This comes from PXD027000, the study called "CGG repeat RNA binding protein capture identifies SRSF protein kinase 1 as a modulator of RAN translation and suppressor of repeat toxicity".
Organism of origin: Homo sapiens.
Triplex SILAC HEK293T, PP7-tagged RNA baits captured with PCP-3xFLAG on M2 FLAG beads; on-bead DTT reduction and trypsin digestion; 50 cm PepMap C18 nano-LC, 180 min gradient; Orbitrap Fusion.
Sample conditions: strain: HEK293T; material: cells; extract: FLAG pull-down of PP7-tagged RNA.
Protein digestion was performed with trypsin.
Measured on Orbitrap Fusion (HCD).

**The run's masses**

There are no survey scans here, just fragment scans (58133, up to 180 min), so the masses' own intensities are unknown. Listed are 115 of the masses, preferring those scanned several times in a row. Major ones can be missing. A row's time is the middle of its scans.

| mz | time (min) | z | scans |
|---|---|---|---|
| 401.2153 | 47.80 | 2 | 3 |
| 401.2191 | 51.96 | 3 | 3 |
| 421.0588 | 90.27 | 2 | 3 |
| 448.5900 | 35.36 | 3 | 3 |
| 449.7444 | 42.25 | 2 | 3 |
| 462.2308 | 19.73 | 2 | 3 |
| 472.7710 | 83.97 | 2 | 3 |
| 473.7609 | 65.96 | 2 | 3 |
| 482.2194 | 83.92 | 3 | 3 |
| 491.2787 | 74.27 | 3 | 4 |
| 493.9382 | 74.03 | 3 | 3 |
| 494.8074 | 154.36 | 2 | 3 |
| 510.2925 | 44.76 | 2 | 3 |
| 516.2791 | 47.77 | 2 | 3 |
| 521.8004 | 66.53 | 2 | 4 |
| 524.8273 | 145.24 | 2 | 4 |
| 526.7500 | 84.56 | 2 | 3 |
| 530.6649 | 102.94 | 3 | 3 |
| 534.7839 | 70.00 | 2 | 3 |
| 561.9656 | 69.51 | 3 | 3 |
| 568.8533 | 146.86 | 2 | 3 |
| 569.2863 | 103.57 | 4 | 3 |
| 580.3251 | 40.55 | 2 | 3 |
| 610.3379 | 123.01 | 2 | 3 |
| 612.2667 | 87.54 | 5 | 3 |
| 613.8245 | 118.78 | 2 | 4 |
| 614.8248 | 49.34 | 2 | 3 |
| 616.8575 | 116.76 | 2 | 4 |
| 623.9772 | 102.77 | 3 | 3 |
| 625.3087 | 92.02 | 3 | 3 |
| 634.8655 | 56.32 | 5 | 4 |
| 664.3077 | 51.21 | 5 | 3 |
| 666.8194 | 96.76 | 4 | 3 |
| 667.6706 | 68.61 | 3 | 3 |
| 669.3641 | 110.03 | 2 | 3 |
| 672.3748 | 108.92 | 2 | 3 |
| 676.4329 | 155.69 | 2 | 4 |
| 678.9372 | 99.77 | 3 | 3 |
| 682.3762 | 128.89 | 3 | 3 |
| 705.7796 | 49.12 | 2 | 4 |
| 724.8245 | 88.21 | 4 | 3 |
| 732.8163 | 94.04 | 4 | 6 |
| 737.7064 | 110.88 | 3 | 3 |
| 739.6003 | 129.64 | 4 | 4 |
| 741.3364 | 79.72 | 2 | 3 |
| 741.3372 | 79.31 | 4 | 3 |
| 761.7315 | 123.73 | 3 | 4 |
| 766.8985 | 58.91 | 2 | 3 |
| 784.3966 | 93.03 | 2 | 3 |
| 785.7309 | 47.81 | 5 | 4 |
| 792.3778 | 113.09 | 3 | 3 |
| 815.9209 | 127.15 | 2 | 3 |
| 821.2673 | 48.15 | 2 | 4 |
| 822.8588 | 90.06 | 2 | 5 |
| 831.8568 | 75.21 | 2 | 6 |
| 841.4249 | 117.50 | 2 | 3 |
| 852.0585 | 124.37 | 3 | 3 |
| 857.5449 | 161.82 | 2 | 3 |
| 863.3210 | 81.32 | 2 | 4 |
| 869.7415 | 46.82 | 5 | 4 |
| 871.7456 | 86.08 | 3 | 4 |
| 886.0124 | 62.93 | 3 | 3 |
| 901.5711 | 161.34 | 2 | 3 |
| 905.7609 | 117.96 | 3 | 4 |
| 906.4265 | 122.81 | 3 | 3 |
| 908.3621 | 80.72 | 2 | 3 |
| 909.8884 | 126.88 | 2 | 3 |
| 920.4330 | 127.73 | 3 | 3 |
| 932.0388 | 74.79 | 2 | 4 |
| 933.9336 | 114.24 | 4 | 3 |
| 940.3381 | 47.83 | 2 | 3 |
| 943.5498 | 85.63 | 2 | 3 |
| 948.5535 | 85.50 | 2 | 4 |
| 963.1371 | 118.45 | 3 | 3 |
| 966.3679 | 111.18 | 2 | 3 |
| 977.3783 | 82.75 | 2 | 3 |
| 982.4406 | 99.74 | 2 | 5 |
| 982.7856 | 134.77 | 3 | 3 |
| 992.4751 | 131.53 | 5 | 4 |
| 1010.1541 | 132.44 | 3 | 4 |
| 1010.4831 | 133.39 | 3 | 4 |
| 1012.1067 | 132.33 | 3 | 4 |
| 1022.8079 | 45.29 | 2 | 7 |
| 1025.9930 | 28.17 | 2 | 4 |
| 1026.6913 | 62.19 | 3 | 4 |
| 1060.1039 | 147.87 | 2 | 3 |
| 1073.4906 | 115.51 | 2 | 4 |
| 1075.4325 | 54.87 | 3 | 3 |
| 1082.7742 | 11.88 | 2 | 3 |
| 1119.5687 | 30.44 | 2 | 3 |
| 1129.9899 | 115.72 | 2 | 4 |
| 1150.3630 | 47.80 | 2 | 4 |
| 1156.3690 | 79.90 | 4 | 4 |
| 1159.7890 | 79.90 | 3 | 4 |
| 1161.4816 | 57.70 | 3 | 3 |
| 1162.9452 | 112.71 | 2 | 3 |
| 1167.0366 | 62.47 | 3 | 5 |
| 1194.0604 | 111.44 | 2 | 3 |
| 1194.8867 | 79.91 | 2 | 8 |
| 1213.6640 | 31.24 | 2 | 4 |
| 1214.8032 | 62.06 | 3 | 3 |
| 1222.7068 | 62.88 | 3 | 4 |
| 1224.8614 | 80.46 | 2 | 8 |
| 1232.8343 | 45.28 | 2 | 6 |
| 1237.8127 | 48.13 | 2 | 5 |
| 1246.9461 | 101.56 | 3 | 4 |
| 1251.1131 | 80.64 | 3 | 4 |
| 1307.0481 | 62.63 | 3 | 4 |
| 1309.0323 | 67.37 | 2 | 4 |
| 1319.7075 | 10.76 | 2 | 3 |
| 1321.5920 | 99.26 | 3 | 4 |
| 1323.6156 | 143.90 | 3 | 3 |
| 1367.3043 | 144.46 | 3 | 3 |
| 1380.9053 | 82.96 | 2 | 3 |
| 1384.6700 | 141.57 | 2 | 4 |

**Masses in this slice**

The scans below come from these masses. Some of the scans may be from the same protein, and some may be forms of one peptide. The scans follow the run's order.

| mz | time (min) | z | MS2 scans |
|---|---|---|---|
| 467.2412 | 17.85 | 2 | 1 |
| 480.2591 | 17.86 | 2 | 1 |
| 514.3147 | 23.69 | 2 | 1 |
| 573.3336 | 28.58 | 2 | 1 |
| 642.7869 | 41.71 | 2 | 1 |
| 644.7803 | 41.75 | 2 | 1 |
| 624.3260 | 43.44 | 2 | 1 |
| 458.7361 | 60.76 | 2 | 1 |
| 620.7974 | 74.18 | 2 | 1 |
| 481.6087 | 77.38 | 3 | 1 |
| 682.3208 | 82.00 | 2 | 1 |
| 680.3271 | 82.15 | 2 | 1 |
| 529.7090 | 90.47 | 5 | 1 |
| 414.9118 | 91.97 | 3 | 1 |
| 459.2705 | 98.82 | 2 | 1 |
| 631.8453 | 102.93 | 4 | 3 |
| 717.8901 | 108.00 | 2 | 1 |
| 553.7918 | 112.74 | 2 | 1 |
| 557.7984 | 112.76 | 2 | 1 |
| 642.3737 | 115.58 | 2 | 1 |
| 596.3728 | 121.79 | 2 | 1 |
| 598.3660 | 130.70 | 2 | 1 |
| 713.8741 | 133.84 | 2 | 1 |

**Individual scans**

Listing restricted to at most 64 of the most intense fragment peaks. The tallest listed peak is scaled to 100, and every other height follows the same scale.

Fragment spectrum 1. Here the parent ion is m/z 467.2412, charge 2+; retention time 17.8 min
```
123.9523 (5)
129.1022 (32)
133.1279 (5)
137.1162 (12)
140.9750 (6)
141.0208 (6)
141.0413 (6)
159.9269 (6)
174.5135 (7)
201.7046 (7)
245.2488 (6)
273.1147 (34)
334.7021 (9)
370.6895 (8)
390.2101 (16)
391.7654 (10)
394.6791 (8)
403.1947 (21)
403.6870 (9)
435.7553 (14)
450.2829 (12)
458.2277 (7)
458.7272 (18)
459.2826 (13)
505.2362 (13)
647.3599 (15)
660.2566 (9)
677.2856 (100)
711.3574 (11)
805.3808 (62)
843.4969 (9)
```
Interpreted peaks:
- y6, 677.2856
- y7, 805.3808
- y7(2+), 403.1947
- parent-17(2+), 458.7272
- y3, 390.2101
- y4, 505.2362
- y6-17, 660.2566
- y7-17(2+), 394.6791
Plausible peptides:
1. KKGDDQSR, secure, 98%
Source protein: T-complex protein 1 subunit gamma (CCT3, P49368)

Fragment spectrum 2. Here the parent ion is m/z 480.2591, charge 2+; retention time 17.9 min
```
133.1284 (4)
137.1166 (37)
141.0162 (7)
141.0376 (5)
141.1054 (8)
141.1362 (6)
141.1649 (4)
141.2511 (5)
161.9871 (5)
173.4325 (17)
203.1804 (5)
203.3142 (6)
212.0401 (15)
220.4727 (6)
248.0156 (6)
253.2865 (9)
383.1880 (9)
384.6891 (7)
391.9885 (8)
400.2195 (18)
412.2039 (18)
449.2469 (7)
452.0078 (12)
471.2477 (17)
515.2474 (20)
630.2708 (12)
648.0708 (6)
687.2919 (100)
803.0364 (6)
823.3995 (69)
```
Interpreted peaks:
- y6, 687.2919
- y7, 823.3995
- y4, 515.2474
- y3, 400.2195
- y7(2+), 412.2039
- y5, 630.2708
- y3-17, 383.1880
Plausible peptides:
1. K[Label:13C(6)15N(2)]K[Label:13C(6)15N(2)]GDDQSR[Label:13C(6)15N(4)], secure, 99%
Source protein: T-complex protein 1 subunit gamma (CCT3, P49368)

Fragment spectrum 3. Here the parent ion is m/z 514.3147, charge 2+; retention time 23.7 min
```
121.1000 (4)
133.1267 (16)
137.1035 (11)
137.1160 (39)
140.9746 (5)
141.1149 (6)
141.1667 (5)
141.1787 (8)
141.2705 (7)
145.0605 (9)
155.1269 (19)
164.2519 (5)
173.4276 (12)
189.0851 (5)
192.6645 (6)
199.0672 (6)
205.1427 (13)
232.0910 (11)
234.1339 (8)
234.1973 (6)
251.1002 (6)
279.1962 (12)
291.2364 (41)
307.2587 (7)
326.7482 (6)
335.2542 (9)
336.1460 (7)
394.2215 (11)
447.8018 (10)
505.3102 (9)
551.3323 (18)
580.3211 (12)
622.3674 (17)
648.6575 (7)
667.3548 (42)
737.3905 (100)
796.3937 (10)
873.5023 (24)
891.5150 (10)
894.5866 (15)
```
Interpreted peaks:
- b6, 737.3905
- y2, 291.2364
- y1-18, 137.1160
- b7, 873.5023
- y1, 155.1269
- b3, 394.2215
- y7, 891.5150
- parent-18(2+), 505.3102
Plausible peptides:
1. K[Label:13C(6)15N(2)]EQELTK[Label:13C(6)15N(2)]K[Label:13C(6)15N(2)], probable, 85%
Source protein: Golgin subfamily A member 4 (GOLGA4, Q13439)

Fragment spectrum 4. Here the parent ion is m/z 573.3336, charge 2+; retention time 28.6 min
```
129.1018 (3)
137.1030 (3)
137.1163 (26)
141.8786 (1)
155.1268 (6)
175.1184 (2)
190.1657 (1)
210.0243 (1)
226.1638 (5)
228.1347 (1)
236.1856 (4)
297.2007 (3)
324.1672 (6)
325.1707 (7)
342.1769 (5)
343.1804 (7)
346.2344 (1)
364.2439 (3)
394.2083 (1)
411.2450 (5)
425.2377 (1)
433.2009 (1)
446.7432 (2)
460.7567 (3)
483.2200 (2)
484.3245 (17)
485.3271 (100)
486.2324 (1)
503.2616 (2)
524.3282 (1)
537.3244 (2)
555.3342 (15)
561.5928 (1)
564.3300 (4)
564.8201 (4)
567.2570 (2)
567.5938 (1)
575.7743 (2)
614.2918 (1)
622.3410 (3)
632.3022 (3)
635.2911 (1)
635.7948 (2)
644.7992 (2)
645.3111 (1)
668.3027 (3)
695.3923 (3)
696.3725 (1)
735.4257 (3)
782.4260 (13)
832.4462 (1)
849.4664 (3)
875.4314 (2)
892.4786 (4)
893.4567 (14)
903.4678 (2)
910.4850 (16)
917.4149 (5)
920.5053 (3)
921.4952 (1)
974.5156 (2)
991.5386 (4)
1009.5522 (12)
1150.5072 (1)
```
Interpreted peaks:
- y1-18, 137.1163
- y9, 910.4850
- y9-17, 893.4567
- y8, 782.4260
- y10, 1009.5522
- y1, 155.1268
- internal NIN, 342.1769
- y4, 411.2450
- y2, 226.1638
- parent-18(2+), 564.3300
- y9-18, 892.4786
- b2, 236.1856
- b10, 991.5386
- parent-17(2+), 564.8201
- b8, 849.4664
- b7, 735.4257
- y7, 695.3923
- y3, 297.2007
- b6, 622.3410
- b9(2+), 460.7567
- b9, 920.5053
- b3, 364.2439
- y9-18(2+), 446.7432
- b10-17, 974.5156
- b3-18, 346.2344
- y5, 524.3282
- b8(2+), 425.2377
- b8-17, 832.4462
Plausible peptides:
1. K[Label:13C(6)15N(2)]VQSGNINAAK[Label:13C(6)15N(2)], secure, 99%
Source protein: T-complex protein 1 subunit gamma (CCT3, P49368)

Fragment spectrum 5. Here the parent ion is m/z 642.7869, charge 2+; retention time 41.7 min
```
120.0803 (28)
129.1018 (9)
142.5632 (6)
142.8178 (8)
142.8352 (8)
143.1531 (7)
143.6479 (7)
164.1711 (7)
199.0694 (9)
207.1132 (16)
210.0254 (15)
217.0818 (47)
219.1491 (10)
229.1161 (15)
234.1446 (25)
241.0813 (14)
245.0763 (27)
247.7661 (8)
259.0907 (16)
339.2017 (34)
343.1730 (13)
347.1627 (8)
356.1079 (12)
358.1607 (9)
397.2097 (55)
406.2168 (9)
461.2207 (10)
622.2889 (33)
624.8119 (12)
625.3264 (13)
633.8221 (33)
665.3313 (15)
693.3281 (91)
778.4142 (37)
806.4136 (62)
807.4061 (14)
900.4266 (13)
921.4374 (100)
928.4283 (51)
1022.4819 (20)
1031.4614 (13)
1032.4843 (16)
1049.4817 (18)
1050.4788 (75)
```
Interpreted peaks:
- b9, 921.4374
- b7, 693.3281
- b10, 1050.4788
- b8, 806.4136
- y2-18, 217.0818
- a8, 778.4142
- b6, 622.2889
- internal DE, 245.0763
- a10, 1022.4819
- internal EE, 259.0907
- b10-18, 1032.4843
- internal LD, 229.1161
- a7, 665.3313
- internal EE-18, 241.0813
- b9(2+), 461.2207
- internal LDE, 358.1607
- b4, 406.2168
- b7(2+), 347.1627
Plausible peptides:
1. AR[Label:13C(6)]GDSEALDEES, secure, 99%
Source protein: Hepatoma-derived growth factor-related protein 2 (HDGFL2, Q7Z4V5)

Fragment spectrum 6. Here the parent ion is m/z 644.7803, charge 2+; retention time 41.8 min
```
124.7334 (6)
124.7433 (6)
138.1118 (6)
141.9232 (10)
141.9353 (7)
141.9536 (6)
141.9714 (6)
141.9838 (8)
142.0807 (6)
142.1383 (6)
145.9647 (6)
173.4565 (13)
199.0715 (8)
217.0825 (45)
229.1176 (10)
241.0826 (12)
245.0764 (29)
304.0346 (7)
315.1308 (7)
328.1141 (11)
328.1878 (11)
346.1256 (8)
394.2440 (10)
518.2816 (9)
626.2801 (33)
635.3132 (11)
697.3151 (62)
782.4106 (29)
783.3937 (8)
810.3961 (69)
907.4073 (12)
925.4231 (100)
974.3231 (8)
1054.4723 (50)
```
Compared with scan 5, this peptide measures about 3.99 Da heavier. Shifted by that mass: that scan's b6 to 626.2801, b7 to 697.3151, b8 to 810.3961, b9 to 925.4231, b10 to 1054.4723.
Interpreted peaks:
- b9, 925.4231
- b8, 810.3961
- b7, 697.3151
- b10, 1054.4723
- y2-18, 217.0825
- b6, 626.2801
- internal DE, 245.0764
- b9-18, 907.4073
- internal LD, 229.1176
- y3-18, 346.1256
Plausible peptides:
1. AR[Label:13C(6)15N(4)]GDSEALDEES, probable, 85%
Source protein: Hepatoma-derived growth factor-related protein 2 (HDGFL2, Q7Z4V5)

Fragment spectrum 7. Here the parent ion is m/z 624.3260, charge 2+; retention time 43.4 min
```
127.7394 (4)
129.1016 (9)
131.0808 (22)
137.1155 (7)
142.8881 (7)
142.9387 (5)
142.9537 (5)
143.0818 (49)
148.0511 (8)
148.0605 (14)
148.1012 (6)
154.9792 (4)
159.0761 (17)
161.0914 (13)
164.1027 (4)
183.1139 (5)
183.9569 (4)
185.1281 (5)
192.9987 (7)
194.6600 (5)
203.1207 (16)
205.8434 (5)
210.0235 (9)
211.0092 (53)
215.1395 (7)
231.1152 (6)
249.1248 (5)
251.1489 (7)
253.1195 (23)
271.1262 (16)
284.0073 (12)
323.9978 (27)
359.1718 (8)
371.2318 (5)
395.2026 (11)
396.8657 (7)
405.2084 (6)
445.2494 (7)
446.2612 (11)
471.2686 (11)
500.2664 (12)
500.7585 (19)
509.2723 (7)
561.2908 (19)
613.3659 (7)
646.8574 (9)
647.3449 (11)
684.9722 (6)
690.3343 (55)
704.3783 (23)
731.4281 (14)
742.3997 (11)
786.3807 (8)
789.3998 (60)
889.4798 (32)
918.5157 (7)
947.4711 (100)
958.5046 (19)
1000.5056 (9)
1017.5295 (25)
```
Interpreted peaks:
- y7, 889.4798
- y8, 1017.5295
- y8-17(2+), 500.7585
- a2, 203.1207
- y8-18(2+), 500.2664
- y6, 742.3997
- y8-17, 1000.5056
- b3, 359.1718
- y5, 613.3659
- y8(2+), 509.2723
- y7(2+), 445.2494
- b2, 231.1152
Plausible peptides:
1. MVQFEENGR[Label:13C(6)]K[Label:2H(4)], uncertain, 45%
Source protein: T-complex protein 1 subunit gamma (CCT3, P49368), if the peptide is right

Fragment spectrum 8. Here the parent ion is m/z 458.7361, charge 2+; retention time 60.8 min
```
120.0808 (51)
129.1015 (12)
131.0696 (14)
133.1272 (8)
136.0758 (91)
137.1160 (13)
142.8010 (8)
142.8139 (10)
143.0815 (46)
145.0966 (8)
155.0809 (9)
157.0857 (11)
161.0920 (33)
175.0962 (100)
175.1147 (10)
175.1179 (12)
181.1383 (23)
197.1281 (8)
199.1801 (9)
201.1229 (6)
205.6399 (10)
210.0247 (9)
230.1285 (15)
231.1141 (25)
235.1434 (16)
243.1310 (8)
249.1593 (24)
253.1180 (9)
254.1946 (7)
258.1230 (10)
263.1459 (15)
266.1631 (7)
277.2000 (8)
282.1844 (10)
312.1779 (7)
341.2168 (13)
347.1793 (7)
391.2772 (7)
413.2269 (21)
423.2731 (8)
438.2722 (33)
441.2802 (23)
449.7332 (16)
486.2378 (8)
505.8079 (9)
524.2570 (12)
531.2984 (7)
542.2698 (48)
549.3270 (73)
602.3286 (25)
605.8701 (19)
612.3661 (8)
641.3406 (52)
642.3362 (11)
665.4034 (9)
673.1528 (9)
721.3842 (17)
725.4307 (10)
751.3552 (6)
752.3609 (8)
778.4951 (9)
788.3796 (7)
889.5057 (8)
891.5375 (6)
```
Interpreted peaks:
- y5, 641.3406
- Imm-F, 120.0808
- y4, 542.2698
- y1, 181.1383
- y3, 413.2269
- parent-18(2+), 449.7332
- y4-18, 524.2570
- y2, 282.1844
- b2-18, 258.1230
- b4-18, 486.2378
Plausible peptides:
1. QFVEMTR[Label:13C(6)], secure, 99%
Source protein: Coatomer subunit delta (ARCN1, P48444)

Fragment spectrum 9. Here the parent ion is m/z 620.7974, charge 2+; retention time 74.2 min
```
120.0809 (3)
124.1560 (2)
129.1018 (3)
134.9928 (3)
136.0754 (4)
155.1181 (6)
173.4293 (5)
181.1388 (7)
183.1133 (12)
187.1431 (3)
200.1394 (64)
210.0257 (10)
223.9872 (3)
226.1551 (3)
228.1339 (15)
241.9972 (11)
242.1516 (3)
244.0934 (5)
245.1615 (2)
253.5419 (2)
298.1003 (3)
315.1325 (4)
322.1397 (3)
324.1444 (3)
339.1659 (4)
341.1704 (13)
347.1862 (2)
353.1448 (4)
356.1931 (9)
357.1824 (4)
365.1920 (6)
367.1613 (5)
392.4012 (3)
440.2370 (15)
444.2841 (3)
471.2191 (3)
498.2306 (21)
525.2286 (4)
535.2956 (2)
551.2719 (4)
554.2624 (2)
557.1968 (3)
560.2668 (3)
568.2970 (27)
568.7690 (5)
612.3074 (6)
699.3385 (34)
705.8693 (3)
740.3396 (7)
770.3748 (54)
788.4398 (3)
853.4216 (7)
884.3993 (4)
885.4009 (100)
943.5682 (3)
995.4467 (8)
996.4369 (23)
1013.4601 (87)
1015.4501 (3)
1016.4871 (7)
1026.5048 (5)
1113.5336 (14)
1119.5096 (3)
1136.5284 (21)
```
Interpreted peaks:
- y7, 885.4009
- y8, 1013.4601
- a2, 200.1394
- y6, 770.3748
- y5, 699.3385
- y4, 568.2970
- y8-17, 996.4369
- y8-18(2+), 498.2306
- y3, 440.2370
- b2, 228.1339
- y2, 341.1704
- b3, 356.1931
- y8-18, 995.4467
- y1, 181.1388
- internal QD, 244.0934
- b3-17, 339.1659
- b5-17, 525.2286
- y4-17, 551.2719
- internal QDA, 315.1325
- b4, 471.2191
- internal LQ, 242.1516
- y2-17, 324.1444
Plausible peptides:
1. NLQDAMQVC[Carbamidomethyl]R[Label:13C(6)], secure, 99%
Source protein: T-complex protein 1 subunit gamma (CCT3, P49368)

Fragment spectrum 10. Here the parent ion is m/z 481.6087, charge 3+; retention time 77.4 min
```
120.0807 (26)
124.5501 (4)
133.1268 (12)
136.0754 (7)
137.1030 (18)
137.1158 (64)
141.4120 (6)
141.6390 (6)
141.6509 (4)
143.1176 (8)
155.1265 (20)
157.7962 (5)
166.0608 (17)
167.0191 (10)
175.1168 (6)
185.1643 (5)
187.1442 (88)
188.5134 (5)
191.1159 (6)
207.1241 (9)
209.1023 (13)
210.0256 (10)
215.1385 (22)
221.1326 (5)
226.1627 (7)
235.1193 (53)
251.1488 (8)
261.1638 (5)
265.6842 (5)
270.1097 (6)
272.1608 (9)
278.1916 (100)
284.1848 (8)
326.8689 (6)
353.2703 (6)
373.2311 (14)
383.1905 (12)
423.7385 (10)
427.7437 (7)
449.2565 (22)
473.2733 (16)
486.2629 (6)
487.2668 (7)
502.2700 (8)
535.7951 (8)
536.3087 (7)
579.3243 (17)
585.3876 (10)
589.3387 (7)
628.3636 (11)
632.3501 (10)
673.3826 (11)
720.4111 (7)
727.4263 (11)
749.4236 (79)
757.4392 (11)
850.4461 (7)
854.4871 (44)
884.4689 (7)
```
Interpreted peaks:
- y1-18, 137.1158
- b2, 235.1193
- y8, 854.4871
- Imm-F, 120.0807
- y12(3+), 449.2565
- y1, 155.1265
- y3, 373.2311
- internal PGDL, 383.1905
- y12(2+), 673.3826
- y7, 757.4392
- y5, 585.3876
- a2, 207.1241
- b10(2+), 535.7951
- b5, 589.3387
- y8(2+), 427.7437
- y2, 226.1627
- b9(2+), 486.2629
- internal PGD, 270.1097
Plausible peptides:
1. PHAFK[Label:13C(6)15N(2)]PGDLVFAK[Label:13C(6)15N(2)], secure, 99%
Source protein: Hepatoma-derived growth factor-related protein 2 (HDGFL2, Q7Z4V5)

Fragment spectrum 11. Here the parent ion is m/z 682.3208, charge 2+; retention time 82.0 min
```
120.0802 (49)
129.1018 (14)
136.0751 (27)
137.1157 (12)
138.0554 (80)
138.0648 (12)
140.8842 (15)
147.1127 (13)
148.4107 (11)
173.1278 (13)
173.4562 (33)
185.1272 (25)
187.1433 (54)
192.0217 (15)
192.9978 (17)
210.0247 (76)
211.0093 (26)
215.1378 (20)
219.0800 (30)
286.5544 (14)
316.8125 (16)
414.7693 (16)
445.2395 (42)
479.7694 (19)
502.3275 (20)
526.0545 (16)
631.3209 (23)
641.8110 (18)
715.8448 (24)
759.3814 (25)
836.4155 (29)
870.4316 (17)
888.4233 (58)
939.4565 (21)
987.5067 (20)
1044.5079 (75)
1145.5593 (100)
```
Interpreted peaks:
- y9, 1145.5593
- y8, 1044.5079
- y6, 888.4233
- y3, 445.2395
- b2, 219.0800
- Imm-Y, 136.0751
- y1, 185.1272
- y5, 759.3814
- y4, 631.3209
Plausible peptides:
1. AM[Oxidation]TGVEQWPYR[Label:13C(6)15N(4)], secure, 99%
Source protein: T-complex protein 1 subunit gamma (CCT3, P49368)

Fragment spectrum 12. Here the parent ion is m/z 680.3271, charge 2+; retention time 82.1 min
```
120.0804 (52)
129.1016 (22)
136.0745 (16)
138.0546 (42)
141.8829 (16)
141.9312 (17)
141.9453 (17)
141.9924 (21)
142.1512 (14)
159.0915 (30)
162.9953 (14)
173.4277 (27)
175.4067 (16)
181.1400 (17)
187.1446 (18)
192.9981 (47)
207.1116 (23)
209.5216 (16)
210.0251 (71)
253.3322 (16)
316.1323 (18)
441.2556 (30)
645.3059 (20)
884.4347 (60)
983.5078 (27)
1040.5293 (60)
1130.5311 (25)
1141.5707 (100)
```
Compared with scan 11, the neutral mass is about 3.99 Da lighter. Moved by the same mass: scan 11's y1 to 181.1400, y3 to 441.2556, y6 to 884.4347, y8 to 1040.5293, y9 to 1141.5707.
Interpreted peaks:
- y9, 1141.5707
- y8, 1040.5293
- y6, 884.4347
- y3, 441.2556
- Imm-W, 159.0915
- y7, 983.5078
- y1, 181.1400
- Imm-Y, 136.0745
Plausible peptides:
1. AM[Oxidation]TGVEQWPYR[Label:13C(6)], secure, 99%
Source protein: T-complex protein 1 subunit gamma (CCT3, P49368)

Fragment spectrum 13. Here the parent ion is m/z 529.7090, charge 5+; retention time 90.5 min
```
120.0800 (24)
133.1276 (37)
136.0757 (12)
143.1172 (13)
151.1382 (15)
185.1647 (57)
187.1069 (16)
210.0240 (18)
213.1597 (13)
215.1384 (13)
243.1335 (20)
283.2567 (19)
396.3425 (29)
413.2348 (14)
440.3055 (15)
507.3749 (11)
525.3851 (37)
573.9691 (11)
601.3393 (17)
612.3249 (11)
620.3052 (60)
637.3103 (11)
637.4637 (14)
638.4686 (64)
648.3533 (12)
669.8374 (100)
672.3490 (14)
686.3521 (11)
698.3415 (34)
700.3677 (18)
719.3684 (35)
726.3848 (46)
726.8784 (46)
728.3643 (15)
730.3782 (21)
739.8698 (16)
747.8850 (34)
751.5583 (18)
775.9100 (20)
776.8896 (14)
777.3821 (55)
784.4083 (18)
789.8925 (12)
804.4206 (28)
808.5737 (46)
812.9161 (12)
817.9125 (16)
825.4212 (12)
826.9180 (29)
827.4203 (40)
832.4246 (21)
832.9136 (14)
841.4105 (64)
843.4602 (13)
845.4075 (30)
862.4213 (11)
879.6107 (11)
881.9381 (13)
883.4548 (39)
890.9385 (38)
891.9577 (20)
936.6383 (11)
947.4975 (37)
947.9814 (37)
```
Interpreted peaks:
- y5, 638.4686
- a2, 185.1647
- y7, 808.5737
- b12(2+), 726.3848
- b16(2+), 883.4548
- y1-18, 133.1276
- y4, 525.3851
- b18(2+), 947.4975
- y3, 396.3425
- b14(2+), 804.4206
- b13(2+), 775.9100
- y2, 283.2567
- y6, 751.5583
- y8(2+), 440.3055
- y1, 151.1382
- b2, 213.1597
- y8, 879.6107
- y9, 936.6383
- y4-18, 507.3749
Plausible peptides:
1. IVSR[Label:13C(6)]PEELR[Label:13C(6)]EDDVGTGAGLLEIK[Label:2H(4)]K[Label:2H(4)], secure, 99%
Source protein: T-complex protein 1 subunit gamma (CCT3, P49368)

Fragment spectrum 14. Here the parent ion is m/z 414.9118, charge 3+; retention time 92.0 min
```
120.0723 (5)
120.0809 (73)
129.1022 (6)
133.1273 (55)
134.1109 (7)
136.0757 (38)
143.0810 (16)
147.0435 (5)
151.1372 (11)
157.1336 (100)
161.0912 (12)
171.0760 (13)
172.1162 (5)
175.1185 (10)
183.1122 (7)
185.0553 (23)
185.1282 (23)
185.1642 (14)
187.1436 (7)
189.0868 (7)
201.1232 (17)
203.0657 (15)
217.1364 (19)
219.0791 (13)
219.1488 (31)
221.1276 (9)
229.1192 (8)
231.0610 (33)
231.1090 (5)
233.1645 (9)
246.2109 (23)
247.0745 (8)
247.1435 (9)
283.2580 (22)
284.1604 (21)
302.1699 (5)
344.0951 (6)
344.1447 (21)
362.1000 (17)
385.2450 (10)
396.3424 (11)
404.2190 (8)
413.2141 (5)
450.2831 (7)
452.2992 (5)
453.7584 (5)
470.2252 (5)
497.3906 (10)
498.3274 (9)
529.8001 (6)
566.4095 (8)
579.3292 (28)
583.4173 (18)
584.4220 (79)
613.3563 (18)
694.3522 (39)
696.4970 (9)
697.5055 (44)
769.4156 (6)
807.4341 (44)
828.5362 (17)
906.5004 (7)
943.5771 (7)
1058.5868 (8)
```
Interpreted peaks:
- a2, 157.1336
- y5, 584.4220
- y1-18, 133.1273
- y6, 697.5055
- b2, 185.1282
- y2, 283.2580
- internal IST-18, 284.1604
- internal LDD, 344.1447
- y7, 828.5362
- internal DDM, 362.1000
- y1, 151.1372
- y3, 396.3424
- y4, 497.3906
- y9, 1058.5868
- y5-18, 566.4095
- y1-17, 134.1109
- y8, 943.5771
- y9(2+), 529.8001
- internal IST, 302.1699
Plausible peptides:
1. ALDDMISTLK[Label:2H(4)]K[Label:2H(4)], secure, 99%
Source protein: T-complex protein 1 subunit gamma (CCT3, P49368)

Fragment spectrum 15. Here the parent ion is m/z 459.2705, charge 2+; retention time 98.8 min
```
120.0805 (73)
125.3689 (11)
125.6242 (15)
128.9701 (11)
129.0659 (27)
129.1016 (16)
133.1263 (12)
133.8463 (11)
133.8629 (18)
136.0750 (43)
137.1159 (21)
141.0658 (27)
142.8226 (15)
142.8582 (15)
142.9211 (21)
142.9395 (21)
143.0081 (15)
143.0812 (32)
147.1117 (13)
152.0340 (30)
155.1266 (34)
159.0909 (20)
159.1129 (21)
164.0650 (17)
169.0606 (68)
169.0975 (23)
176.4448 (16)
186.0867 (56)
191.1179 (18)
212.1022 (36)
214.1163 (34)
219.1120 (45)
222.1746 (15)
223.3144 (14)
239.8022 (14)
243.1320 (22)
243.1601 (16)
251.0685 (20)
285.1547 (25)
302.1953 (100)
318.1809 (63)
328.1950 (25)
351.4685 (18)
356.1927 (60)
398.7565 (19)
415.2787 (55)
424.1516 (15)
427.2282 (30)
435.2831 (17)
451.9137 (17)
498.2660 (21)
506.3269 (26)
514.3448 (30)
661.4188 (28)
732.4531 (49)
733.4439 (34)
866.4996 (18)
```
Interpreted peaks:
- y2, 302.1953
- Imm-F, 120.0805
- b2-17, 169.0606
- internal AFV, 318.1809
- b2, 186.0867
- y3, 415.2787
- y6, 732.4531
- y1, 155.1266
- y4, 514.3448
- y5, 661.4188
- y1-18, 137.1159
Plausible peptides:
1. GQAFVIFK[Label:13C(6)15N(2)], secure, 99%
Source protein: U2 small nuclear ribonucleoprotein B'' (SNRPB2, P08579) (or a close relative)

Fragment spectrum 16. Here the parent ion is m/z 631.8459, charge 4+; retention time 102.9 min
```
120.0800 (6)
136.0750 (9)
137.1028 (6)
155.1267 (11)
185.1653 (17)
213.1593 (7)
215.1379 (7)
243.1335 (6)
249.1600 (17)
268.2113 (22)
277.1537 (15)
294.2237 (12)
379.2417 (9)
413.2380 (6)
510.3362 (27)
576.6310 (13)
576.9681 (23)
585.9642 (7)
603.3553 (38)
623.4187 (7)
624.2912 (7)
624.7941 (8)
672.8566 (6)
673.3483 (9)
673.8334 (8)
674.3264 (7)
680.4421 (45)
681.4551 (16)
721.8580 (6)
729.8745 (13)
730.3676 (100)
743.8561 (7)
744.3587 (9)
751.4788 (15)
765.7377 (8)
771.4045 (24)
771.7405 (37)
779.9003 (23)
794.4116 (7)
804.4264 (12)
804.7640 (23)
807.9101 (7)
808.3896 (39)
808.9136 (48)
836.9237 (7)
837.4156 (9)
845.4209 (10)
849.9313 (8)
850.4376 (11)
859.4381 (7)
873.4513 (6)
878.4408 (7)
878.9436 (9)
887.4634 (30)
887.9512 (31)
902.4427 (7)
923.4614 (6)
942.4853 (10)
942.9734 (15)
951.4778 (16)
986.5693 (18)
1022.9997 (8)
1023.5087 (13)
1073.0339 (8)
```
Interpreted peaks:
- b12(2+), 730.3676
- y6, 680.4421
- y21(3+) isotope, 771.7405
- y4, 510.3362
- y21(3+), 771.4045
- b13(2+), 779.9003
- y22(3+) isotope, 804.7640
- y2, 268.2113
- a2, 185.1653
- b18(2+), 951.4778
- y7, 751.4788
- y22(3+), 804.4264
- y1, 155.1267
- b15-18(2+) isotope, 850.4376
- y3-18, 379.2417
- b16-18(2+) isotope, 878.9436
- b15-18(2+), 849.9313
- b2, 213.1593
- b16-18(2+), 878.4408
- y5, 623.4187
- internal EL-28, 215.1379
- internal EL, 243.1335
- b12-17(2+), 721.8580
- internal GLLE, 413.2380
- b11(2+), 672.8566
Plausible peptides:
1. IVSR[Label:13C(6)15N(4)]PEELR[Label:13C(6)15N(4)]EDDVGTGAGLLEIK[Label:13C(6)15N(2)], secure, 98%
Source protein: T-complex protein 1 subunit gamma (CCT3, P49368)

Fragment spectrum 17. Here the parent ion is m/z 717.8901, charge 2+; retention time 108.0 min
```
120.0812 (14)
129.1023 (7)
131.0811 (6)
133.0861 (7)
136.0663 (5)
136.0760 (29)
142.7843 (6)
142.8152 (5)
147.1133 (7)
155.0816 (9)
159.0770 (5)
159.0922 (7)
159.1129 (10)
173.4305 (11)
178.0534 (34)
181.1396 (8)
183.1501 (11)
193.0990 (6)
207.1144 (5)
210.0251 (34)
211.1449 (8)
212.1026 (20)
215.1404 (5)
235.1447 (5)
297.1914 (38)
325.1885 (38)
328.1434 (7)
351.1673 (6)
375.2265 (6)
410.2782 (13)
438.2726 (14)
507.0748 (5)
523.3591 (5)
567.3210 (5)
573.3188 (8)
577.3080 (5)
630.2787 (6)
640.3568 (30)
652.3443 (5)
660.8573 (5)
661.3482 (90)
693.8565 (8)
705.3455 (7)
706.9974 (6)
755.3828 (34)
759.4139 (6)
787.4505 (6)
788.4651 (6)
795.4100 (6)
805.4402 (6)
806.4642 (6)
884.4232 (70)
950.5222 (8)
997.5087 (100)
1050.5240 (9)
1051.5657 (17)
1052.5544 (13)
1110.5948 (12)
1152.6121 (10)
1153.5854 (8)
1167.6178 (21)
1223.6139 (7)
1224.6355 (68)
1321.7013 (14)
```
Interpreted peaks:
- y8, 997.5087
- y12(2+), 661.3482
- y7, 884.4232
- y11, 1224.6355
- b4, 325.1885
- a4, 297.1914
- y6, 755.3828
- y5, 640.3568
- y10, 1167.6178
- internal PGG, 212.1026
- y12, 1321.7013
- b5, 438.2726
- a5, 410.2782
- y9, 1110.5948
- a2, 183.1501
- internal PG, 155.0816
- y1, 181.1396
- b2, 211.1449
- y12-18(2+), 652.3443
Plausible peptides:
1. IPGGIIEDSC[Carbamidomethyl]VLR[Label:13C(6)], secure, 99%
Source protein: T-complex protein 1 subunit gamma (CCT3, P49368)

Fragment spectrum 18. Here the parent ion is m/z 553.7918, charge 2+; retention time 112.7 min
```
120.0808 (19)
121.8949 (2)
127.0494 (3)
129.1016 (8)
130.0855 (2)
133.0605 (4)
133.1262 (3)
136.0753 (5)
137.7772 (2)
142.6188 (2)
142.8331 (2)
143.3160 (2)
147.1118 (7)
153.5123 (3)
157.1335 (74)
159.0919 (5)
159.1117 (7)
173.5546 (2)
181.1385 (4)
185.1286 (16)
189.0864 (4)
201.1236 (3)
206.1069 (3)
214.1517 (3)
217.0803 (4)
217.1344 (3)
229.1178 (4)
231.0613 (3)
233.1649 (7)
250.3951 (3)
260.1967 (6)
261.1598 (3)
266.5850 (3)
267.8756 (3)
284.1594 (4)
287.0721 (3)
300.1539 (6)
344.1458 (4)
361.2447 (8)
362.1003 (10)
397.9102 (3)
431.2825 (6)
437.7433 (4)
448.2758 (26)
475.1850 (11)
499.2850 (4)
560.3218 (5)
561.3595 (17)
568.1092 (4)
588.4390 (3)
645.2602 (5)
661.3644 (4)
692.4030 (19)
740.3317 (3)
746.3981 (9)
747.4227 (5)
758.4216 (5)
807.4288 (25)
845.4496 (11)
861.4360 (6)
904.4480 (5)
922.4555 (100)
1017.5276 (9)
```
Compared with scan 14, this peptide measures about 136.14 Da lighter. The peaks in common include that scan's b2. Moved by the same mass: that scan's y2 to 147.1118 (y1 here), y3 to 260.1967 (y2 here), y4 to 361.2447 (y3 here), y5 to 448.2758 (y4 here), y6 to 561.3595 (y5 here).
Interpreted peaks:
- y8, 922.4555
- a2, 157.1335
- y4, 448.2758
- y7, 807.4288
- y6, 692.4030
- y5, 561.3595
- b2, 185.1286
- internal LDDM, 475.1850
- internal DDM, 362.1003
- y9-18, 1017.5276
- y3, 361.2447
- y1-18, 129.1016
- y1, 147.1118
- b3, 300.1539
- y2, 260.1967
- y8-18, 904.4480
- internal LD, 229.1178
- internal LDD, 344.1458
- internal ST, 189.0864
- internal IS, 201.1236
- internal DD, 231.0613
- y1-17, 130.0855
Plausible peptides:
1. ALDDMISTLK, secure, 99%
Source protein: T-complex protein 1 subunit gamma (CCT3, P49368)

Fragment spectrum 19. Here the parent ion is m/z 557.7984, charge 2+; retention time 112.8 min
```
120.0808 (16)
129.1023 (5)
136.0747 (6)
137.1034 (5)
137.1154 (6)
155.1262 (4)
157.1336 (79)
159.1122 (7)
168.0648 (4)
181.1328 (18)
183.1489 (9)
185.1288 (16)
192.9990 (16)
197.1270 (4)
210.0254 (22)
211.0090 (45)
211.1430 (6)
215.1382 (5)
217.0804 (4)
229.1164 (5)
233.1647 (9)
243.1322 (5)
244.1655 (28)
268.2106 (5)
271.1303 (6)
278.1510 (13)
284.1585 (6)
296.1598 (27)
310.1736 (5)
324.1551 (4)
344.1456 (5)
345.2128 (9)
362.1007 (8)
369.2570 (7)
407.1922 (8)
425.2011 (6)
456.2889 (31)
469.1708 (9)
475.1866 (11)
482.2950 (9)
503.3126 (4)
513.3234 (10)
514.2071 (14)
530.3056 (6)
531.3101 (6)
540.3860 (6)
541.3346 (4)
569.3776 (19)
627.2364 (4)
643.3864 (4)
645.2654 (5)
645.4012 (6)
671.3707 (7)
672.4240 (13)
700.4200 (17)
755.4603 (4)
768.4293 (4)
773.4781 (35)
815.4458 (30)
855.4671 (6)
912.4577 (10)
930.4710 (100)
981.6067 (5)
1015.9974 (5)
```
Compared with scan 18, this peptide measures about 8.01 Da heavier. Recurring here: that scan's b2. Moved by the same mass: scan 18's y1 to 155.1262, y2 to 268.2106, y3 to 369.2570, y4 to 456.2889, y5 to 569.3776.
Interpreted peaks:
- y8, 930.4710
- a2, 157.1336
- y4, 456.2889
- y7, 815.4458
- y5, 569.3776
- y6, 700.4200
- b2, 185.1288
- internal LDDM, 475.1866
- y8-18, 912.4577
- internal DDM, 362.1007
- y3, 369.2570
- y1-18, 137.1154
- internal LDD, 344.1456
- y2, 268.2106
- y1, 155.1262
Plausible peptides:
1. ALDDMISTLK[Label:13C(6)15N(2)], secure, 99%
Source protein: T-complex protein 1 subunit gamma (CCT3, P49368)

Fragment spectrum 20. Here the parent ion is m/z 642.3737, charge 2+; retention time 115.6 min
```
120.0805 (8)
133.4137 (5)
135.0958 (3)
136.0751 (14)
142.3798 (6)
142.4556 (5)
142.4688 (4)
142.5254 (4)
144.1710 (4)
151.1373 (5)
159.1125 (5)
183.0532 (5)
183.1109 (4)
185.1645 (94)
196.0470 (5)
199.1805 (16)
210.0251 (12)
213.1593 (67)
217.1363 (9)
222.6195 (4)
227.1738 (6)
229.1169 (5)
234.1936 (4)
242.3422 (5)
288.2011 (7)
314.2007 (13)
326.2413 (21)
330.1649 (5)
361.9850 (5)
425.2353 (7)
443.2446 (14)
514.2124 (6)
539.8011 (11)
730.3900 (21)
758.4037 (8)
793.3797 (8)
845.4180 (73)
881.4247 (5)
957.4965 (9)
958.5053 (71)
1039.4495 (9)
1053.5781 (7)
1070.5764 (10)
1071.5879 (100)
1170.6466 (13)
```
Interpreted peaks:
- y9, 1071.5879
- a2, 185.1645
- y7, 845.4180
- y8, 958.5053
- b2, 213.1593
- y6, 730.3900
- b3, 326.2413
- internal LL-28, 199.1805
- Imm-Y, 136.0751
- y3, 443.2446
- y10, 1170.6466
- y2, 314.2007
- y9-18, 1053.5781
- y3-18, 425.2353
- internal LL, 227.1738
- internal SLE, 330.1649
- y1, 151.1373
- internal LD, 229.1169
Plausible peptides:
1. IVLLDSSLEYK[Label:2H(4)], secure, 99%
Source protein: T-complex protein 1 subunit gamma (CCT3, P49368)

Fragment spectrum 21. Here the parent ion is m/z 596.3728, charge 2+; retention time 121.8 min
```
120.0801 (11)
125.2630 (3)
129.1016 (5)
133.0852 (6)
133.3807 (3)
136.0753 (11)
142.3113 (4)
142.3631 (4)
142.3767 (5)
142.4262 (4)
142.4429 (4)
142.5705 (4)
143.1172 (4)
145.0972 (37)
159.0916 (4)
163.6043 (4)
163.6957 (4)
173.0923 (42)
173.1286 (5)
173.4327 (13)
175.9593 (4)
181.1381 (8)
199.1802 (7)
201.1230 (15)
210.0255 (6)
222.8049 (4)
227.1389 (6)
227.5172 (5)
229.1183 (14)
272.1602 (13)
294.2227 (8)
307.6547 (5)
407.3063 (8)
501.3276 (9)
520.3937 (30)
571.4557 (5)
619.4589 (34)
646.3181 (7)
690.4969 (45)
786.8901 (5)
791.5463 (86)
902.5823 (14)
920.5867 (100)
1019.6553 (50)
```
Interpreted peaks:
- y8, 920.5867
- y7, 791.5463
- y9, 1019.6553
- y6, 690.4969
- b2, 173.0923
- a2, 145.0972
- y5, 619.4589
- y4, 520.3937
- internal VE-28, 201.1230
- internal VE, 229.1183
- y8-18, 902.5823
- b3, 272.1602
- y9-18(2+), 501.3276
- y3, 407.3063
- y2, 294.2227
- y1, 181.1381
Plausible peptides:
1. TAVETAVLLLR[Label:13C(6)], secure, 99%
Source protein: T-complex protein 1 subunit gamma (CCT3, P49368)

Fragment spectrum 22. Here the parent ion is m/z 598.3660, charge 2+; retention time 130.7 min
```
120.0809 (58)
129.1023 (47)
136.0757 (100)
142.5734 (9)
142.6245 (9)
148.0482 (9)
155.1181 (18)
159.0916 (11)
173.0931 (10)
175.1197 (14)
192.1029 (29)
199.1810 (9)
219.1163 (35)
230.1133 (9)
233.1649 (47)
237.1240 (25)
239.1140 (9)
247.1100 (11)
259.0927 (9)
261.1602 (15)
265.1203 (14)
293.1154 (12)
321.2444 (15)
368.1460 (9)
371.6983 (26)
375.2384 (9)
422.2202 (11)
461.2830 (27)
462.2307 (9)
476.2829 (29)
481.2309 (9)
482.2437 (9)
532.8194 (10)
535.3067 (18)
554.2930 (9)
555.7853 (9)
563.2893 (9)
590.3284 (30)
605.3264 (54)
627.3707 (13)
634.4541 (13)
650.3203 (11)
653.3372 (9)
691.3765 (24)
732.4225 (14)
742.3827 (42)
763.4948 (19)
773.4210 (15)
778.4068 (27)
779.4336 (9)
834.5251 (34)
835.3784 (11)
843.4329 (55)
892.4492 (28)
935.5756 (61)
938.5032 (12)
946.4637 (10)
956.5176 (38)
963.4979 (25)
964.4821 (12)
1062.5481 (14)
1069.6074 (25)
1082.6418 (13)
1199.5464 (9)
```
Interpreted peaks:
- y9, 935.5756
- Imm-F, 120.0809
- a2, 233.1649
- y8, 834.5251
- y7, 763.4948
- b2, 261.1602
- y3, 321.2444
- y10, 1082.6418
- y10-18(2+), 532.8194
Plausible peptides:
1. LFTAESLIGLK[Label:2H(4)], secure, 99%
Source protein: Coatomer subunit delta (ARCN1, P48444)

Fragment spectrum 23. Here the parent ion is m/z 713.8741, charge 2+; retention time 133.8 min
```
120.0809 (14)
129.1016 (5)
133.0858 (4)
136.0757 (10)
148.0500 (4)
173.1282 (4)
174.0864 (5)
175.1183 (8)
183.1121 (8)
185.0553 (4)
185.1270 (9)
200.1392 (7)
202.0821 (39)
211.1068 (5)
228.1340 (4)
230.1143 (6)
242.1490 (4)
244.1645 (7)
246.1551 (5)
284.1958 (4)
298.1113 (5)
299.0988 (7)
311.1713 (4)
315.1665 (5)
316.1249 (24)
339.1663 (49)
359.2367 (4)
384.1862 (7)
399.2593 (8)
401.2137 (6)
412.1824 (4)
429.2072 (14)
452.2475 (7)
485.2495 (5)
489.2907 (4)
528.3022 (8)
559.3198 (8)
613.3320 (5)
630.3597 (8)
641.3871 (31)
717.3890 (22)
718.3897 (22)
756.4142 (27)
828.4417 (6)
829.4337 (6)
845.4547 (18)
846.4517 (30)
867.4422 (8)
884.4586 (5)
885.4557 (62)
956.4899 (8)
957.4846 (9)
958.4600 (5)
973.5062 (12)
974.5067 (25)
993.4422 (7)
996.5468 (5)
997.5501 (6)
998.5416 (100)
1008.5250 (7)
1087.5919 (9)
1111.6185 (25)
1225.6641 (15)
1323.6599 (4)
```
Interpreted peaks:
- y8, 998.5416
- y7, 885.4557
- b2, 202.0821
- y5, 641.3871
- y6, 756.4142
- y9, 1111.6185
- b3, 316.1249
- y10, 1225.6641
- b4, 429.2072
- y1, 185.1270
- y3, 399.2593
- y4, 528.3022
- y7-18, 867.4422
- internal NI-28, 200.1392
- b3-17, 299.0988
- a4, 401.2137
- a2, 174.0864
- y10(2+), 613.3320
- internal SNI, 315.1665
- b3-18, 298.1113
- b2-17, 185.0553
- b4-17, 412.1824
- internal NI, 228.1340
Plausible peptides:
1. NSNILEDLETLR[Label:13C(6)15N(4)], secure, 99%
Source protein: Coatomer subunit delta (ARCN1, P48444)

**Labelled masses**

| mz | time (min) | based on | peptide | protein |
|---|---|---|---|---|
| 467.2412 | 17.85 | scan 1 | KKGDDQSR | CCT3 |
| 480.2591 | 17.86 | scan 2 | K[Label:13C(6)15N(2)]K[Label:13C(6)15N(2)]GDDQSR[Label:13C(6)15N(4)] | CCT3 |
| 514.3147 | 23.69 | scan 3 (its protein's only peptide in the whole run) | K[Label:13C(6)15N(2)]EQELTK[Label:13C(6)15N(2)]K[Label:13C(6)15N(2)] | GOLGA4 (rests on one peptide) |
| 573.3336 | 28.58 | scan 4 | K[Label:13C(6)15N(2)]VQSGNINAAK[Label:13C(6)15N(2)] | CCT3 |
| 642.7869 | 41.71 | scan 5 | AR[Label:13C(6)]GDSEALDEES | HDGFL2 |
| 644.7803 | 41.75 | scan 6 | AR[Label:13C(6)15N(4)]GDSEALDEES | HDGFL2 |
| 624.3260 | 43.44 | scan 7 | MVQFEENGR[Label:13C(6)]K[Label:2H(4)] (only a guess) | CCT3, if the peptide is right |
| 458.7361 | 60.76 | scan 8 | QFVEMTR[Label:13C(6)] | ARCN1 |
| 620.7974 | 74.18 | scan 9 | NLQDAMQVC[Carbamidomethyl]R[Label:13C(6)] | CCT3 |
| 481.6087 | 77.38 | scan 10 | PHAFK[Label:13C(6)15N(2)]PGDLVFAK[Label:13C(6)15N(2)] | HDGFL2 |
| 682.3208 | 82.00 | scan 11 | AM[Oxidation]TGVEQWPYR[Label:13C(6)15N(4)] | CCT3 |
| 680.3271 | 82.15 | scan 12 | AM[Oxidation]TGVEQWPYR[Label:13C(6)] | CCT3 |
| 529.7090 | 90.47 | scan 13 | IVSR[Label:13C(6)]PEELR[Label:13C(6)]EDDVGTGAGLLEIK[Label:2H(4)]K[Label:2H(4)] | CCT3 |
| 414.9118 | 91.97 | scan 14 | ALDDMISTLK[Label:2H(4)]K[Label:2H(4)] | CCT3 |
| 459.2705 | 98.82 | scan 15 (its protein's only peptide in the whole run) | GQAFVIFK[Label:13C(6)15N(2)] | SNRPB2 (or a close relative) (rests on one peptide) |
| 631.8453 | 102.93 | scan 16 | IVSR[Label:13C(6)15N(4)]PEELR[Label:13C(6)15N(4)]EDDVGTGAGLLEIK[Label:13C(6)15N(2)] | CCT3 |
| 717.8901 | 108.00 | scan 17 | IPGGIIEDSC[Carbamidomethyl]VLR[Label:13C(6)] | CCT3 |
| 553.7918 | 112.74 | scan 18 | ALDDMISTLK | CCT3 |
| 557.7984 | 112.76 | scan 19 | ALDDMISTLK[Label:13C(6)15N(2)] | CCT3 |
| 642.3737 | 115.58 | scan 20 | IVLLDSSLEYK[Label:2H(4)] | CCT3 |
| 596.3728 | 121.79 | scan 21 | TAVETAVLLLR[Label:13C(6)] | CCT3 |
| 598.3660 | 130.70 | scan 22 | LFTAESLIGLK[Label:2H(4)] | ARCN1 |
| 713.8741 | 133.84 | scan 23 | NSNILEDLETLR[Label:13C(6)15N(4)] | ARCN1 |

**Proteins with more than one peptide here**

- Scans 1, 2, 4, 9, 11, 12, 13, 14, 16, 17, 18, 19, 20 and 21: 11 peptides of T-complex protein 1 subunit gamma (CCT3, P49368). These scans cover residues 21-31, 129-139, 204-216, 238-248, 331-354, 390-399, 428-438, 508-518 and 528-535 of its 545 residues. Scan 7 may belong here too.
- Scans 5, 6 and 10: 2 peptides of Hepatoma-derived growth factor-related protein 2 (HDGFL2, Q7Z4V5). These scans cover residues 2-14 and 660-671 of its 671 residues.
- Scans 8, 22 and 23: 3 peptides of Coatomer subunit delta (ARCN1, P48444). These scans cover residues 20-26, 73-84 and 337-347 of its 511 residues.